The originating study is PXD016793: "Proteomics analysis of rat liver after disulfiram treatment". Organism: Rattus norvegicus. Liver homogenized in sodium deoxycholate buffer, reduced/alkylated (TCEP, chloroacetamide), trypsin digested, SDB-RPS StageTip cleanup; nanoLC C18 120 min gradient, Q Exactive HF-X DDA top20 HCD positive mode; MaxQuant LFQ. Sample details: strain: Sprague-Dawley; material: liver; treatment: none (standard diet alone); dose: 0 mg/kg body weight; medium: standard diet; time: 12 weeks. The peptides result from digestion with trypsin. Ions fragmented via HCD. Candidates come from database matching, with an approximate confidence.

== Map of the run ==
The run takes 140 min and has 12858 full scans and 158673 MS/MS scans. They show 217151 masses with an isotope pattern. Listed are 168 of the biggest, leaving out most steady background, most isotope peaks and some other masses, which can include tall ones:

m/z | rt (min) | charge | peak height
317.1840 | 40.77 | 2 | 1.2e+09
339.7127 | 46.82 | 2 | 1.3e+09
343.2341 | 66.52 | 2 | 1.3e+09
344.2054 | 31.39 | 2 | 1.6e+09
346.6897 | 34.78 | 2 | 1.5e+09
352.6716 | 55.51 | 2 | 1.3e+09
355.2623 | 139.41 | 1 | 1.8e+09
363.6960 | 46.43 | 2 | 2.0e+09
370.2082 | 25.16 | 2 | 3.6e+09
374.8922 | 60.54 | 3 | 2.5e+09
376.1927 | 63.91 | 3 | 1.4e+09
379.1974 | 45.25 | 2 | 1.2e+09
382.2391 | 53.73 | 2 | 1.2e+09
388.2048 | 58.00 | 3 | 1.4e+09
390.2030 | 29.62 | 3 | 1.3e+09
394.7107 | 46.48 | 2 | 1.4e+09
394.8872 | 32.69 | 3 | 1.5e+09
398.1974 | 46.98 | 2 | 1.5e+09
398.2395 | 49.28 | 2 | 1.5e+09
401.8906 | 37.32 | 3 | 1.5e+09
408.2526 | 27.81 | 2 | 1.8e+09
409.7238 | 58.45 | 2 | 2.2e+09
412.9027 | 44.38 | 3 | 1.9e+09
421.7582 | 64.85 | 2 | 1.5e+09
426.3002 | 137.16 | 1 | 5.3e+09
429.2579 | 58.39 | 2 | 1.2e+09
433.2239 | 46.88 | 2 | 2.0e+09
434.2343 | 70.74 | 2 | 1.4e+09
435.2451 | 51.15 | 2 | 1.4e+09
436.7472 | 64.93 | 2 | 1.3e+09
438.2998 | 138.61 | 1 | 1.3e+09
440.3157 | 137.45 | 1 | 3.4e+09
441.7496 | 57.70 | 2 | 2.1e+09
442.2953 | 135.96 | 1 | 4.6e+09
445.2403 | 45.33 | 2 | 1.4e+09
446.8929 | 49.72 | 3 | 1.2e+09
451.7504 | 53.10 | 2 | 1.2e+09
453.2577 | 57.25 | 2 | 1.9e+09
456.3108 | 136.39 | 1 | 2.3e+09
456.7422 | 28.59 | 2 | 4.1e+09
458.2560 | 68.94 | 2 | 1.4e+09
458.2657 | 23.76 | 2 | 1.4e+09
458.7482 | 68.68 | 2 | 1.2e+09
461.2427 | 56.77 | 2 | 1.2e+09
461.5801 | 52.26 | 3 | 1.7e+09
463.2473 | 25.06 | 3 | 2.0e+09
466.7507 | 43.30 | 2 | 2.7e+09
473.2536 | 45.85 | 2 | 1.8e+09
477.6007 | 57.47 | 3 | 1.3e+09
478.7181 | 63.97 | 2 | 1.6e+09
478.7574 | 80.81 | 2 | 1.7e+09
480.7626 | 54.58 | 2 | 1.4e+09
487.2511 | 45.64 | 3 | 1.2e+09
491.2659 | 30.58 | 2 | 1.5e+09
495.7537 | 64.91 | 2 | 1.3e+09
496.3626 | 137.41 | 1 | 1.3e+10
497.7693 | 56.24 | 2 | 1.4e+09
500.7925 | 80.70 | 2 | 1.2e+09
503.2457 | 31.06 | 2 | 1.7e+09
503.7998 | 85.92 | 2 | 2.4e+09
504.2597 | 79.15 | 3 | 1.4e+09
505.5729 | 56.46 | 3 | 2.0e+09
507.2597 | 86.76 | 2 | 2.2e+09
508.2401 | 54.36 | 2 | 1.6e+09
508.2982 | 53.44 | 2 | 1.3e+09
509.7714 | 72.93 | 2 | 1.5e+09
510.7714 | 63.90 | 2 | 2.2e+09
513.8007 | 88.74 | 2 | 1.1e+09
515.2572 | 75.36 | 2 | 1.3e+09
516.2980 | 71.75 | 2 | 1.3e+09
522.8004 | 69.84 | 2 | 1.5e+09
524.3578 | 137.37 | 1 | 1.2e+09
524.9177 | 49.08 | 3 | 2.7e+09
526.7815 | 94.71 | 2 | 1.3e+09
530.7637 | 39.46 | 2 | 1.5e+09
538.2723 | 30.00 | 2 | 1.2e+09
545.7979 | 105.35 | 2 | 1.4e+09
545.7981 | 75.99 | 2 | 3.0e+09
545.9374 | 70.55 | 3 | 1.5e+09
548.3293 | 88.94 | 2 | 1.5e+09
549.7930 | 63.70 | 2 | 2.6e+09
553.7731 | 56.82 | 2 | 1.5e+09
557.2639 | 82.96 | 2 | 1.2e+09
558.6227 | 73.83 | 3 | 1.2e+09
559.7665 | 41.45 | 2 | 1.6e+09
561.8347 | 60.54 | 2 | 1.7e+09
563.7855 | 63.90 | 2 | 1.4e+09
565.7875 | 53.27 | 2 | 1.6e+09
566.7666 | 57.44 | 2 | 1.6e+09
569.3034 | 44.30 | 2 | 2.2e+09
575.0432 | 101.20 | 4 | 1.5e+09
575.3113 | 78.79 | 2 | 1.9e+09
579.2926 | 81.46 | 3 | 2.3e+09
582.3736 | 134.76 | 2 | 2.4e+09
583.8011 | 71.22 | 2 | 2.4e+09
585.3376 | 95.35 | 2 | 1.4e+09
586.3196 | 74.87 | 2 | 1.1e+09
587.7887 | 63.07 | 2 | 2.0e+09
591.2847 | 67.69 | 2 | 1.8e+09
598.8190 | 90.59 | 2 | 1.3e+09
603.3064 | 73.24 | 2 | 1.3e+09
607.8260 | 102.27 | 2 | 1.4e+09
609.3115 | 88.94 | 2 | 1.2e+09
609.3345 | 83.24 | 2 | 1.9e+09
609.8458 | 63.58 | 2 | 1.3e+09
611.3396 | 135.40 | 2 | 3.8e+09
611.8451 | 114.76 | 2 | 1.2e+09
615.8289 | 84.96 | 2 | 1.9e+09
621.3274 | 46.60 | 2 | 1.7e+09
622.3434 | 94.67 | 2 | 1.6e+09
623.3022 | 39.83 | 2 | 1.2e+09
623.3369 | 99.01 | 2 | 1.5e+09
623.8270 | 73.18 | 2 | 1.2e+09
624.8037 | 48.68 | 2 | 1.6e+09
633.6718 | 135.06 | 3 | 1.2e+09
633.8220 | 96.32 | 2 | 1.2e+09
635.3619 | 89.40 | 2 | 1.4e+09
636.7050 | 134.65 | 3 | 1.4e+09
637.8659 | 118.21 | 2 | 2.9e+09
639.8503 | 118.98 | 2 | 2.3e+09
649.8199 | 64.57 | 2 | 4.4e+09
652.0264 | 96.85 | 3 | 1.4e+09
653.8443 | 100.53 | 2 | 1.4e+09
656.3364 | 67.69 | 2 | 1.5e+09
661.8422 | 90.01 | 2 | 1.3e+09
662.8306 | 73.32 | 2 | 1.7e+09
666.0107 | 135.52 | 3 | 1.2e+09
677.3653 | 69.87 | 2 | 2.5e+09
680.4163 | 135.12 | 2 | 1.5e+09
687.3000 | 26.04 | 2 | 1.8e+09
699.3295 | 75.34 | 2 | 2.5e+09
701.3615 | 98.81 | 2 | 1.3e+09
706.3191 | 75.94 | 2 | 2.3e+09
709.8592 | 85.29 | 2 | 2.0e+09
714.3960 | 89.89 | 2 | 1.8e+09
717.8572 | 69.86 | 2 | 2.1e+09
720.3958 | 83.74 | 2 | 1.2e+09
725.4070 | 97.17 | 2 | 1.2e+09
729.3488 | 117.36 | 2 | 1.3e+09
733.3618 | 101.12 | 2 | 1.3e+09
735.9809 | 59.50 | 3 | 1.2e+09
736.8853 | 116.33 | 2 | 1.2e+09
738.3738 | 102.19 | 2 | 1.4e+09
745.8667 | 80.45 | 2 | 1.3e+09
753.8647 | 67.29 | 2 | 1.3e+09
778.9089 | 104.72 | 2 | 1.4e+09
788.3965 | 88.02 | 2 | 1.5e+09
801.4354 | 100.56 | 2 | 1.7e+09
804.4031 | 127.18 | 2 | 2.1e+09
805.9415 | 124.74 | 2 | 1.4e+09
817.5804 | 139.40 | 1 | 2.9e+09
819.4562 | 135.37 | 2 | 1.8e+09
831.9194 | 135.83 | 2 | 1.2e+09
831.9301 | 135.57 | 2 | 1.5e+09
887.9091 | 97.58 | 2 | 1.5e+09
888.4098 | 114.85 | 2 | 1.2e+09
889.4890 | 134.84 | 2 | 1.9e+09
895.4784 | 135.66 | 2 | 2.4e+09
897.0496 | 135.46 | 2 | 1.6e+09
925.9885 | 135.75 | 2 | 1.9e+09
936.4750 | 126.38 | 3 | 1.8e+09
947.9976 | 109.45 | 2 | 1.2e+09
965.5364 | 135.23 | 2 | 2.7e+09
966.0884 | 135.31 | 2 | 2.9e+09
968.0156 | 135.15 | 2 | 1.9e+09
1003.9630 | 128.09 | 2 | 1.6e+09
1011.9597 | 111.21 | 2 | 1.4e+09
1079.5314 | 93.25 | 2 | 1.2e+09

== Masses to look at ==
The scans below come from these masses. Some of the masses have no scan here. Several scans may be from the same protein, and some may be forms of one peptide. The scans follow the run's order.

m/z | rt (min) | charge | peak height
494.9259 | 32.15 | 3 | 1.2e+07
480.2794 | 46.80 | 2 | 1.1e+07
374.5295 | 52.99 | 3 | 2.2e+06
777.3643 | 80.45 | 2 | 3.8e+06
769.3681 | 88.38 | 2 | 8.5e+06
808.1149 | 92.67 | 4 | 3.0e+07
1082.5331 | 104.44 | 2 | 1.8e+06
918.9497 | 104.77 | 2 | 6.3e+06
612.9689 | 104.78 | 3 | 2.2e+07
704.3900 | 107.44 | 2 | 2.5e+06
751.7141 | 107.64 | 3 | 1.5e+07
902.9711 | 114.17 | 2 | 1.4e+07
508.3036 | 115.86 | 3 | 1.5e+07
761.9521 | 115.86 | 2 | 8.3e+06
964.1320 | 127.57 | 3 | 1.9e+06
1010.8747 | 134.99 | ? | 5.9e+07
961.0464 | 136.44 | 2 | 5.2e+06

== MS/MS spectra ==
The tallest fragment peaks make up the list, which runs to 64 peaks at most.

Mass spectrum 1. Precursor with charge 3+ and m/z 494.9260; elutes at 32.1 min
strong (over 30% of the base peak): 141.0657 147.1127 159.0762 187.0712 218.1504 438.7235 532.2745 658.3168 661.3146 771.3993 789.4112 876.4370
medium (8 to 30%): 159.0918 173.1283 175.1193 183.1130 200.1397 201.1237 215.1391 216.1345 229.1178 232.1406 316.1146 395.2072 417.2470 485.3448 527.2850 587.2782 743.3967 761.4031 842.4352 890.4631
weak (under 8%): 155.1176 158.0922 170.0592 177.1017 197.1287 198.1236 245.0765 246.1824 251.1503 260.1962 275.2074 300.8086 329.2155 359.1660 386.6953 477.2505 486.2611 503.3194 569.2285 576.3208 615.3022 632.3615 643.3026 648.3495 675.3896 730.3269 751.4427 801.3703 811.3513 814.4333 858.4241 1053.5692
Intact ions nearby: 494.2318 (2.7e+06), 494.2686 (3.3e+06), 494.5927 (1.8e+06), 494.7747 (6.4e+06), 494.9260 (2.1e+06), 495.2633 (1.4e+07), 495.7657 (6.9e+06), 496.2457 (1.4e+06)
Hits:
1) GEELSSQHEPLKK selected as M+1	secure, 99%
From: Solute carrier organic anion transporter family member 2B1 (Slco2b1, Q9JHI3)
Peak assignments:
147.1127  y1
159.0762  a2
187.0712  b2
275.2074  y2
316.1146  b3
485.3448  y4
527.2850  y9 2+
648.3495  y11 2+
751.4427  y6
1053.5692  y9

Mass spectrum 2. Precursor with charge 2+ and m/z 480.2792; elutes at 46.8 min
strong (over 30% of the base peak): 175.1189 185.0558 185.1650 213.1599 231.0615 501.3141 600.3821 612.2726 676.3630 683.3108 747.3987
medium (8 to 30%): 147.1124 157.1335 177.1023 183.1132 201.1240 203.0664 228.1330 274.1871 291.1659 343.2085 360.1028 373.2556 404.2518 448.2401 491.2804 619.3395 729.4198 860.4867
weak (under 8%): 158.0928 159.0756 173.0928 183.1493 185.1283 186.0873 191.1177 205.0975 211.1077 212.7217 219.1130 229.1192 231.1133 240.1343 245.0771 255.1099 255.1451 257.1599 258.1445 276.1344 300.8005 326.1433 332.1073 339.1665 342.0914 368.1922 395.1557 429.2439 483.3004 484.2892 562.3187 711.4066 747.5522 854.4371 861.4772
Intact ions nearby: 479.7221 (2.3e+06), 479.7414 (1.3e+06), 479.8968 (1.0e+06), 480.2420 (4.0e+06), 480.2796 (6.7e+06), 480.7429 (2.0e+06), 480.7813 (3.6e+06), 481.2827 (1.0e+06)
Hits:
1) VLAGGASIGSK	secure, 99%
From: Solute carrier organic anion transporter family member 2B1 (Slco2b1, Q9JHI3)
Peak assignments:
147.1124  y1
185.1650  a2
186.0873  int AGG
213.1599  b2
240.1343  int SIG-H2O
258.1445  int SIG
291.1659  y3
404.2518  y4
491.2804  y5
562.3187  y6
619.3395  y7
676.3630  y8
747.3987  y9
860.4867  y10
Likely co-fragmented peptide: DDEVQVVR, charge 2, m/z 480.24; its peaks: y1 175.1189, b2 231.0615, y2 274.1871, b3 360.1028, y3 373.2556, y4 501.3141, y5 600.3821, y6 729.4198

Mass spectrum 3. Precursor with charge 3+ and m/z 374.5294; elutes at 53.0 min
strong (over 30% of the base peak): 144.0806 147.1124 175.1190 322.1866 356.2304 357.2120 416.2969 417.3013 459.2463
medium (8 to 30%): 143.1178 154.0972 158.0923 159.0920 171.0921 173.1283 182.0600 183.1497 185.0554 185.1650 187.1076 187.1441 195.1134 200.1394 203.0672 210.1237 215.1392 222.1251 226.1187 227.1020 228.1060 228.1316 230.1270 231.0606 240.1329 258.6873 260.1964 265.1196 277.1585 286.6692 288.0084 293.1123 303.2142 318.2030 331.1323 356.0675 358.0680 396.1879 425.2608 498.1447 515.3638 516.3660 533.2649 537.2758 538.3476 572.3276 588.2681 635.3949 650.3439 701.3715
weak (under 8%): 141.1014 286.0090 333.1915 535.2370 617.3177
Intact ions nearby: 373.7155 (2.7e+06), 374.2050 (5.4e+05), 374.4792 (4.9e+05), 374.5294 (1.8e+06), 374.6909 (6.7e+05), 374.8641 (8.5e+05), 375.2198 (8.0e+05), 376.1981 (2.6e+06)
Hits:
1) EKYELHFR	secure, 99%
From: Solute carrier organic anion transporter family member 2B1 (Slco2b1, Q9JHI3)
Peak assignments:
158.0923  y1-NH3
175.1190  y1
230.1270  y3 2+
240.1329  b2-H2O
286.6692  y4 2+
322.1866  y2
459.2463  y3
572.3276  y4
701.3715  y5

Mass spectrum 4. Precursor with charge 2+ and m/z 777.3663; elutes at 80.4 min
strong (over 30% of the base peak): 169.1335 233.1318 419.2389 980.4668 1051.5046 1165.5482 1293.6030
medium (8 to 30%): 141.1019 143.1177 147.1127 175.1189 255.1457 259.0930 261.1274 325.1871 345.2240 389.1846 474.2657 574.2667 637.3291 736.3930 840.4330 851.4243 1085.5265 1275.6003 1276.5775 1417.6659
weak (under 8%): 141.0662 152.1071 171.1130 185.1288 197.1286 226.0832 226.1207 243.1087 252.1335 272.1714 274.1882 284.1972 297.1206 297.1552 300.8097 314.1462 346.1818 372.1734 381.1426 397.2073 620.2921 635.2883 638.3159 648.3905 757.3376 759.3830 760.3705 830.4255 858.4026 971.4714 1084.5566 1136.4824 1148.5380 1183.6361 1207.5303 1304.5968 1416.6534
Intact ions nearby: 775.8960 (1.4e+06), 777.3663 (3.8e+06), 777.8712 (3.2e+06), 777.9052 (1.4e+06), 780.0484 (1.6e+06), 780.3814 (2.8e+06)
Hits:
1) M(ox)IQNAEDVYEAVR	secure, 99%
From: Serine protease HTRA2, mitochondrial (Htra2, F7FLZ6)
Peak assignments:
143.1177  int AV-CO
171.1130  int AV
175.1189  y1
197.1286  b2-CH4SO
233.1318  a2
243.1087  int QN
261.1274  b2
274.1882  y2
314.1462  int QNA
325.1871  b3-CH4SO
345.2240  y3
389.1846  b3
474.2657  y4
574.2667  b5
637.3291  y5
736.3930  y6
851.4243  y7
980.4668  y8
1051.5046  y9
1165.5482  y10
1275.6003  y11-H2O
1276.5775  y11-NH3
1293.6030  y11

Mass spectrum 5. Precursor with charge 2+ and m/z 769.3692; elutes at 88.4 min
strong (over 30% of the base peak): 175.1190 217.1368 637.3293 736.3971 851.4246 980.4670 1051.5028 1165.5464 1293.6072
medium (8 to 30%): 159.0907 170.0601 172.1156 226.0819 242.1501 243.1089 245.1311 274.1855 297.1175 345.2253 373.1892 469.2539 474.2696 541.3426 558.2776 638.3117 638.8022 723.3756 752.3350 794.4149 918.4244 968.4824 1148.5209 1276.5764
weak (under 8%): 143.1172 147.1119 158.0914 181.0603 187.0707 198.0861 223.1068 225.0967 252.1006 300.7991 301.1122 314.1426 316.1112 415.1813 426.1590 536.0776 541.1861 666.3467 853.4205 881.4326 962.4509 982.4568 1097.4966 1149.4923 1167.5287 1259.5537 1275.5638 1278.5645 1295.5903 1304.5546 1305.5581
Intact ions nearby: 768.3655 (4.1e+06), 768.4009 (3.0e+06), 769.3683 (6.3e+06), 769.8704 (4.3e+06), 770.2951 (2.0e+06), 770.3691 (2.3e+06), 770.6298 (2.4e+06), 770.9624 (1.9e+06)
Against scan 4, the neutral mass is about 15.99 Da lighter. Recurring here: scan 4's y4, y5, y6, y7, y8, y9, y10 and y11. Shifted by that mass: scan 4's b2 to 245.1311, b3 to 373.1892.
Hits:
1) MIQNAEDVYEAVR	secure, 99%
From: Serine protease HTRA2, mitochondrial (Htra2, F7FLZ6)
Peak assignments:
158.0914  y1-NH3
175.1190  y1
217.1368  a2
242.1501  int IQ
243.1089  int QN
245.1311  b2
274.1855  y2
314.1426  int QNA
316.1112  int AED
345.2253  y3
373.1892  b3
415.1813  int AEDV
474.2696  y4
637.3293  y5
736.3971  y6
851.4246  y7
962.4509  y8-H2O
980.4670  y8
1051.5028  y9
1148.5209  y10-NH3
1165.5464  y10
1276.5764  y11-NH3
1293.6072  y11

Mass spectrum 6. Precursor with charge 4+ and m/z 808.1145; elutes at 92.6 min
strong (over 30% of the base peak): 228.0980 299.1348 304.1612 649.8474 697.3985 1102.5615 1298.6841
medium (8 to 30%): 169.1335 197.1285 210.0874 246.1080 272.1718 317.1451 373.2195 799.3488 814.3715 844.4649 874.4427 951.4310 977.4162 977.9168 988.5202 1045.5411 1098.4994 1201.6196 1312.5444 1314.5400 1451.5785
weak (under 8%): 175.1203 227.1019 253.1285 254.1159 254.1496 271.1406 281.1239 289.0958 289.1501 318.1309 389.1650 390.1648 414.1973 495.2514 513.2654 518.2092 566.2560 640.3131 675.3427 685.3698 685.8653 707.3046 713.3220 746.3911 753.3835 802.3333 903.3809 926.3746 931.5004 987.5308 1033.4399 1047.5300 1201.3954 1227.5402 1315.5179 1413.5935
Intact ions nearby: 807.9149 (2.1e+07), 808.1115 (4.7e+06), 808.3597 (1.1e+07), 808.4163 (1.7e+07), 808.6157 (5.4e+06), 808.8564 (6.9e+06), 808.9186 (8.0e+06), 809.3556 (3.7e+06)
Hits: no reliable match
Some peaks fit a peptide that may have been co-isolated: GSTAPVGGGSFPNITPR, charge 2, m/z 807.91; its peaks: y1 175.1203, b3 246.1080, y2 272.1718, b4 317.1451, y3 373.2195, b5 414.1973, b6 513.2654, y6 697.3985, y7 844.4649, y8 931.5004, y9 988.5202, y10 1045.5411, y11 1102.5615, y13 1298.6841

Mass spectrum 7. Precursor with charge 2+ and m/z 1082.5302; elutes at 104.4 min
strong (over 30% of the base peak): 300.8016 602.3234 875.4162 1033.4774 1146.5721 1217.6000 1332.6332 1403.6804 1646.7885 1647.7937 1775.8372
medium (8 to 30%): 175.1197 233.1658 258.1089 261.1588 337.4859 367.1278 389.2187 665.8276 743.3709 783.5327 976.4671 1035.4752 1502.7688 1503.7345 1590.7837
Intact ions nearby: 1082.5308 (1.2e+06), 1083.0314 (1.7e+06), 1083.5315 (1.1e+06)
Hits:
1) LFQEGSVADALGTGTDGQIER	secure, 99%
From: Interleukin-6 receptor subunit beta (Il6st, P40190)
Peak assignments:
175.1197  y1
233.1658  a2
258.1089  int QE
261.1588  b2
389.2187  b3
602.3234  y5
743.3709  b7-H2O
875.4162  y8
976.4671  y9
1033.4774  y10
1146.5721  y11
1217.6000  y12
1332.6332  y13
1403.6804  y14
1502.7688  y15
1646.7885  y17
1647.7937  y17 iso1
1775.8372  y18

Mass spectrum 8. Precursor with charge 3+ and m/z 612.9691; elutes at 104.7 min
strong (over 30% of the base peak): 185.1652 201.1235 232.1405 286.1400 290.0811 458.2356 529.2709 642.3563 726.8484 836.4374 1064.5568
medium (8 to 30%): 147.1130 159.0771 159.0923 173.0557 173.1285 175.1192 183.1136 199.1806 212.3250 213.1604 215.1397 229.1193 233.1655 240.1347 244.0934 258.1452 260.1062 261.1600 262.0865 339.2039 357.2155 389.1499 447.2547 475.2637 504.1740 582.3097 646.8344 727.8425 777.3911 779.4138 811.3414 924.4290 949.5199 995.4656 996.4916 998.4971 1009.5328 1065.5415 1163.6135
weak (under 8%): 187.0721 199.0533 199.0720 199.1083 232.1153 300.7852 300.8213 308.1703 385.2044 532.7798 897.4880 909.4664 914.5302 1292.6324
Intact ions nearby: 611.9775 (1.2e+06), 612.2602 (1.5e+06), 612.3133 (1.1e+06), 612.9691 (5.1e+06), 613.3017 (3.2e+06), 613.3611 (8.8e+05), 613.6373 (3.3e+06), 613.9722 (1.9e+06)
Hits:
1) GDLVC(cam)EVDLGHLAPEGR	secure, 99%
From: 15-oxoprostaglandin 13-reductase (Ptgr3, D4A264)
Peak assignments:
159.0771  int EG-CO
173.0557  b2
175.1192  y1
185.1652  int LV-CO
187.0721  int EG
201.1235  int DL-CO
213.1604  int LV
229.1193  int DL
232.1405  y2
258.1452  a3
260.1062  int VC(cam)
262.0865  int C(cam)E-CO
286.1400  b3
290.0811  int C(cam)E
308.1703  int LGH
357.2155  a4
385.2044  b4
389.1499  int VC(cam)E
458.2356  y4
475.2637  y9 2+
504.1740  int C(cam)EVD
529.2709  y5
532.7798  y10 2+
582.3097  y11 2+
642.3563  y6
646.8344  y12 2+
726.8484  y13 2+
779.4138  y7
836.4374  y8
949.5199  y9
1064.5568  y10
1163.6135  y11

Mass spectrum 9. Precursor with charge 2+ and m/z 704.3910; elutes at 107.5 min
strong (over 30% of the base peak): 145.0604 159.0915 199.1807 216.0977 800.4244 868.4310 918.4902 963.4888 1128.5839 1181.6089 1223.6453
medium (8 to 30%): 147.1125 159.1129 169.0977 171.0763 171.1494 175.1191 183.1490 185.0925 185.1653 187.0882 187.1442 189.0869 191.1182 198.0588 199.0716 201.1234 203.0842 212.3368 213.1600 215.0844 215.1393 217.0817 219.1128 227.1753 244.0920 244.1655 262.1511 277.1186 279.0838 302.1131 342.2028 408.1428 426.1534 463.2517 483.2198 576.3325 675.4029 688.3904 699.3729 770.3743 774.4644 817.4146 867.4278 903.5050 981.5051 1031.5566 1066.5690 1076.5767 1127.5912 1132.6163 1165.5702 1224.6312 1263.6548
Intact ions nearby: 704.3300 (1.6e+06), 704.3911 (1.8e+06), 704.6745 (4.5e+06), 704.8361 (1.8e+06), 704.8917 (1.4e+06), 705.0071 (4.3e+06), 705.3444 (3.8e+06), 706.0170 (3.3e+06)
Hits:
1) ILDYEVVLTQSK	secure, 99%
From: Interleukin-6 receptor subunit beta (Il6st, P40190)
Peak assignments:
147.1125  y1
199.1807  a2
227.1753  b2
342.2028  b3
408.1428  int DYE
463.2517  y4
576.3325  y5
675.4029  y6
774.4644  y7
903.5050  y8
1066.5690  y9
1181.6089  y10

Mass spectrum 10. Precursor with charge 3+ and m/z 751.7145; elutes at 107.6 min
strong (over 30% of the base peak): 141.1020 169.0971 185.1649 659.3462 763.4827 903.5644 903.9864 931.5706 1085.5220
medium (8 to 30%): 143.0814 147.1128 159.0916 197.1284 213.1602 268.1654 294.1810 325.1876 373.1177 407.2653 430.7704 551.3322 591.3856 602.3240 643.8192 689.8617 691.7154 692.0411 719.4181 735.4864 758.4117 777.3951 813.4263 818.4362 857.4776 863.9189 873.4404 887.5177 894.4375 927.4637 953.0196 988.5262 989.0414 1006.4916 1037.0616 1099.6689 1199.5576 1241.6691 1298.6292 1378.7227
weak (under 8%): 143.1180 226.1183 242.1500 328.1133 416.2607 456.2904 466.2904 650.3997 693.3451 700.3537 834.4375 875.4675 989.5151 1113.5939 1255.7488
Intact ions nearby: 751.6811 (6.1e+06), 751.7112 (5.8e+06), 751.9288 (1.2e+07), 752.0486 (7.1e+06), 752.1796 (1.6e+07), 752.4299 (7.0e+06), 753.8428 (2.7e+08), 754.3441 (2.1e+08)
Hits: no reliable match
Some peaks fit a peptide that may have been co-isolated: LVSRPPLPAPAVGIGTVHQQQHEAILFK, charge 4, m/z 751.68; its peaks: y1 147.1128, b2 213.1602, y2 294.1810, y3 407.2653, b4 456.2904, y5 591.3856, b6 650.3997, b7 763.4827, b9 931.5706, b11 1099.6689, y10 1241.6691, b13 1255.7488, y11 1378.7227

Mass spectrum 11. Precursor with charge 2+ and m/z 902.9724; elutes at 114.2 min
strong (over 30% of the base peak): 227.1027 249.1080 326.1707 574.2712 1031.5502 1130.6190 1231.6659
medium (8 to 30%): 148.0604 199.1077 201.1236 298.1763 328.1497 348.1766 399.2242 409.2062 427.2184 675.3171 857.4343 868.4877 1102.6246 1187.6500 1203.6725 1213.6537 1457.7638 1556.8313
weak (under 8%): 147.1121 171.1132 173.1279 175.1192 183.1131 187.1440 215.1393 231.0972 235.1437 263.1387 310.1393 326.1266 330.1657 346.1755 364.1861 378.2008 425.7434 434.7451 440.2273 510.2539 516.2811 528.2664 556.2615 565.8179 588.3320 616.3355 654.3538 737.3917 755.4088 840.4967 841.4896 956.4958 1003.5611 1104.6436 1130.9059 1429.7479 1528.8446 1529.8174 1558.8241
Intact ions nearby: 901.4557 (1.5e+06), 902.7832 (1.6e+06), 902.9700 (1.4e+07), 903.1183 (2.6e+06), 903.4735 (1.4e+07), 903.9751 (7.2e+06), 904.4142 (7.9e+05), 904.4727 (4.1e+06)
Hits:
1) RGPETLTLYVTPEVTE	secure, 99%
From: Serine protease HTRA2, mitochondrial (Htra2, F7FLZ6)
Peak assignments:
148.0604  y1
171.1132  int TP-CO
173.1279  int VT-CO
183.1131  int VT-H2O
187.1440  int TL-CO
199.1077  int TP
201.1236  int VT
215.1393  int TL
227.1027  int PE
231.0972  y2-H2O
235.1437  int YV-CO
249.1080  y2
263.1387  int YV
298.1763  int VTP
310.1393  int PET-H2O
326.1707  int PEV
328.1497  int PET
330.1657  y3-H2O
346.1755  int YVT-H2O
348.1766  y3
364.1861  int YVT
378.2008  int TLY
425.7434  b8-H2O 2+
427.2184  int VTPE
434.7451  b8 2+
440.2273  b4
516.2811  b9 2+
556.2615  y5-H2O
565.8179  b10 2+
574.2712  y5
616.3355  b11 2+
654.3538  b6
675.3171  y6
737.3917  b7-H2O
755.4088  b7
840.4967  a8
868.4877  b8
1003.5611  a9
1031.5502  b9
1102.6246  a10
1130.6190  b10
1203.6725  a11
1213.6537  b11-H2O
1231.6659  b11
1457.7638  b13
1528.8446  a14
1556.8313  b14

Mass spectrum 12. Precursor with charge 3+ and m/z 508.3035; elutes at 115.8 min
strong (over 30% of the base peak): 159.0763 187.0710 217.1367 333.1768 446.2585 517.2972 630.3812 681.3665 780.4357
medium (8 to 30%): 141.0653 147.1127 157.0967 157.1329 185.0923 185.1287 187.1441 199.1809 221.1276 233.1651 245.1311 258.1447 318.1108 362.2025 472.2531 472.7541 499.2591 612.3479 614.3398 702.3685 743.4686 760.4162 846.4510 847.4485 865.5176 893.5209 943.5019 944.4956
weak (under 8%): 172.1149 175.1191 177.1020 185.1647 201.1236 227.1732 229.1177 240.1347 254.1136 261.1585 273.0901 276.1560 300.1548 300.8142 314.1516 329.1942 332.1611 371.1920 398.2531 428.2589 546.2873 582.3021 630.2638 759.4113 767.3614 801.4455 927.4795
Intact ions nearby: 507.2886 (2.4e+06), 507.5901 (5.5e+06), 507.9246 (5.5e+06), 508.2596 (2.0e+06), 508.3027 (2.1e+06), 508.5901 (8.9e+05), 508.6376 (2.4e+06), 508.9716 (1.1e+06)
Hits:
1) AGLRPADVILAIGEK	secure, 99%
From: Serine protease HTRA2, mitochondrial (Htra2, F7FLZ6)
Peak assignments:
147.1127  y1
157.1329  int LA-CO
185.1287  int LA
199.1809  int IL-CO
227.1732  int IL
258.1447  y2-H2O
276.1560  y2
300.1548  int IGE
333.1768  y3
371.1920  int AIGE
398.2531  b4
446.2585  y4
517.2972  y5
630.3812  y6
681.3665  b7
743.4686  y7
780.4357  b8
893.5209  b9
Likely co-fragmented peptide: DAMLFPSFIHSQK, charge 3, m/z 507.59; its peaks: b2 187.0710, b3 318.1108, y3 362.2025, y4 499.2591, y5 612.3479, y6 759.4113, y7 846.4510, y8 943.5019

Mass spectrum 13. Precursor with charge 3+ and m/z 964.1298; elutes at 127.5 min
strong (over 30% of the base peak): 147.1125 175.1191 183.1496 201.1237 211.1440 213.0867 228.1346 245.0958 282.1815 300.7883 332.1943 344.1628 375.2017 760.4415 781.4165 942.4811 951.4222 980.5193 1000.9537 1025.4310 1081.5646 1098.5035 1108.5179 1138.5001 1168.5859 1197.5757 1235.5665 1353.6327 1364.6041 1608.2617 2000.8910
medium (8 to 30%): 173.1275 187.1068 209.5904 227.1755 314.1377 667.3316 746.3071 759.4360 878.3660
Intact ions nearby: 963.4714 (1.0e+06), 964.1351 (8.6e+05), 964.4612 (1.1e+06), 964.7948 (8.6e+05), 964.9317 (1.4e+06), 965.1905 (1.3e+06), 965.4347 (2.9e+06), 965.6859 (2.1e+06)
Hits: unknown

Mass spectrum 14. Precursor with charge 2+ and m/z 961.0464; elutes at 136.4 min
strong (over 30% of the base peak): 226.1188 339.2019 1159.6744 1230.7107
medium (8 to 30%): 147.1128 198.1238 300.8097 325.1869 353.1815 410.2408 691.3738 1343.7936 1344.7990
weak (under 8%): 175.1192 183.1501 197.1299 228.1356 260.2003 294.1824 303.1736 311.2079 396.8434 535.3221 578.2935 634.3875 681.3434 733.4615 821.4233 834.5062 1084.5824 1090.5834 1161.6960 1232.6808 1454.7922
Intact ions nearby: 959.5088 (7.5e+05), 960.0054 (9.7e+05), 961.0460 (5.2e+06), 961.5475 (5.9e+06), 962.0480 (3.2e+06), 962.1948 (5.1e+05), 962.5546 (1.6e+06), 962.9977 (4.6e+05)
Hits:
1) (pyro)-QAGLPQIAPDLTVVQFIK	secure, 99%
From: Solute carrier organic anion transporter family member 2B1 (Slco2b1, Q9JHI3)
Peak assignments:
147.1128  y1
260.2003  y2
325.1869  a4
339.2019  int LPQ
353.1815  b4
410.2408  int PQIA
535.3221  y4
578.2935  b6
634.3875  y5
691.3738  b7
733.4615  y6
834.5062  y7
1159.6744  y10
1230.7107  y11
1343.7936  y12
1344.7990  y12 iso1

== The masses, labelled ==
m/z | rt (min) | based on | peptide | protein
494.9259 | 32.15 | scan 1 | GEELSSQHEPLKK selected as M+1 | Slco2b1
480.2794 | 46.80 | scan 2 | VLAGGASIGSK | Slco2b1
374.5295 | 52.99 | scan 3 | EKYELHFR | Slco2b1
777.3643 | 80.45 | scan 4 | M(ox)IQNAEDVYEAVR | Htra2
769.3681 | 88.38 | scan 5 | MIQNAEDVYEAVR | Htra2
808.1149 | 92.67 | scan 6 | unlabelled | -
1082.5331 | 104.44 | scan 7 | LFQEGSVADALGTGTDGQIER | Il6st
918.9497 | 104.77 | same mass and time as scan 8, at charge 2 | GDLVC(cam)EVDLGHLAPEGR | Ptgr3
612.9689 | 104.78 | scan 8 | GDLVC(cam)EVDLGHLAPEGR | Ptgr3
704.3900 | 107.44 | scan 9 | ILDYEVVLTQSK | Il6st
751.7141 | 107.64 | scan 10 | unlabelled | -
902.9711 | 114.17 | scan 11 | RGPETLTLYVTPEVTE | Htra2
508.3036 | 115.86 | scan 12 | AGLRPADVILAIGEK | Htra2
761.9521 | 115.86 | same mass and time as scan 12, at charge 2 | AGLRPADVILAIGEK | Htra2
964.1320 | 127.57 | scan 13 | unlabelled | -
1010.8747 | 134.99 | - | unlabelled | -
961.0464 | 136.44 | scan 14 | (pyro)-QAGLPQIAPDLTVVQFIK | Slco2b1

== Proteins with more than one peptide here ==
- Scans 1, 2, 3 and 14: 4 peptides of Solute carrier organic anion transporter family member 2B1 (Slco2b1, Q9JHI3). These scans cover residues 295-302 and 305-346 of its 682 residues.
- Scans 4, 5, 11 and 12: 3 peptides of Serine protease HTRA2, mitochondrial (Htra2, F7FLZ6). These scans cover residues 405-432 and 443-458 of its 458 residues.
- Scans 7 and 9: 2 peptides of Interleukin-6 receptor subunit beta (Il6st, P40190). These scans cover residues 362-373 and 867-887 of its 918 residues.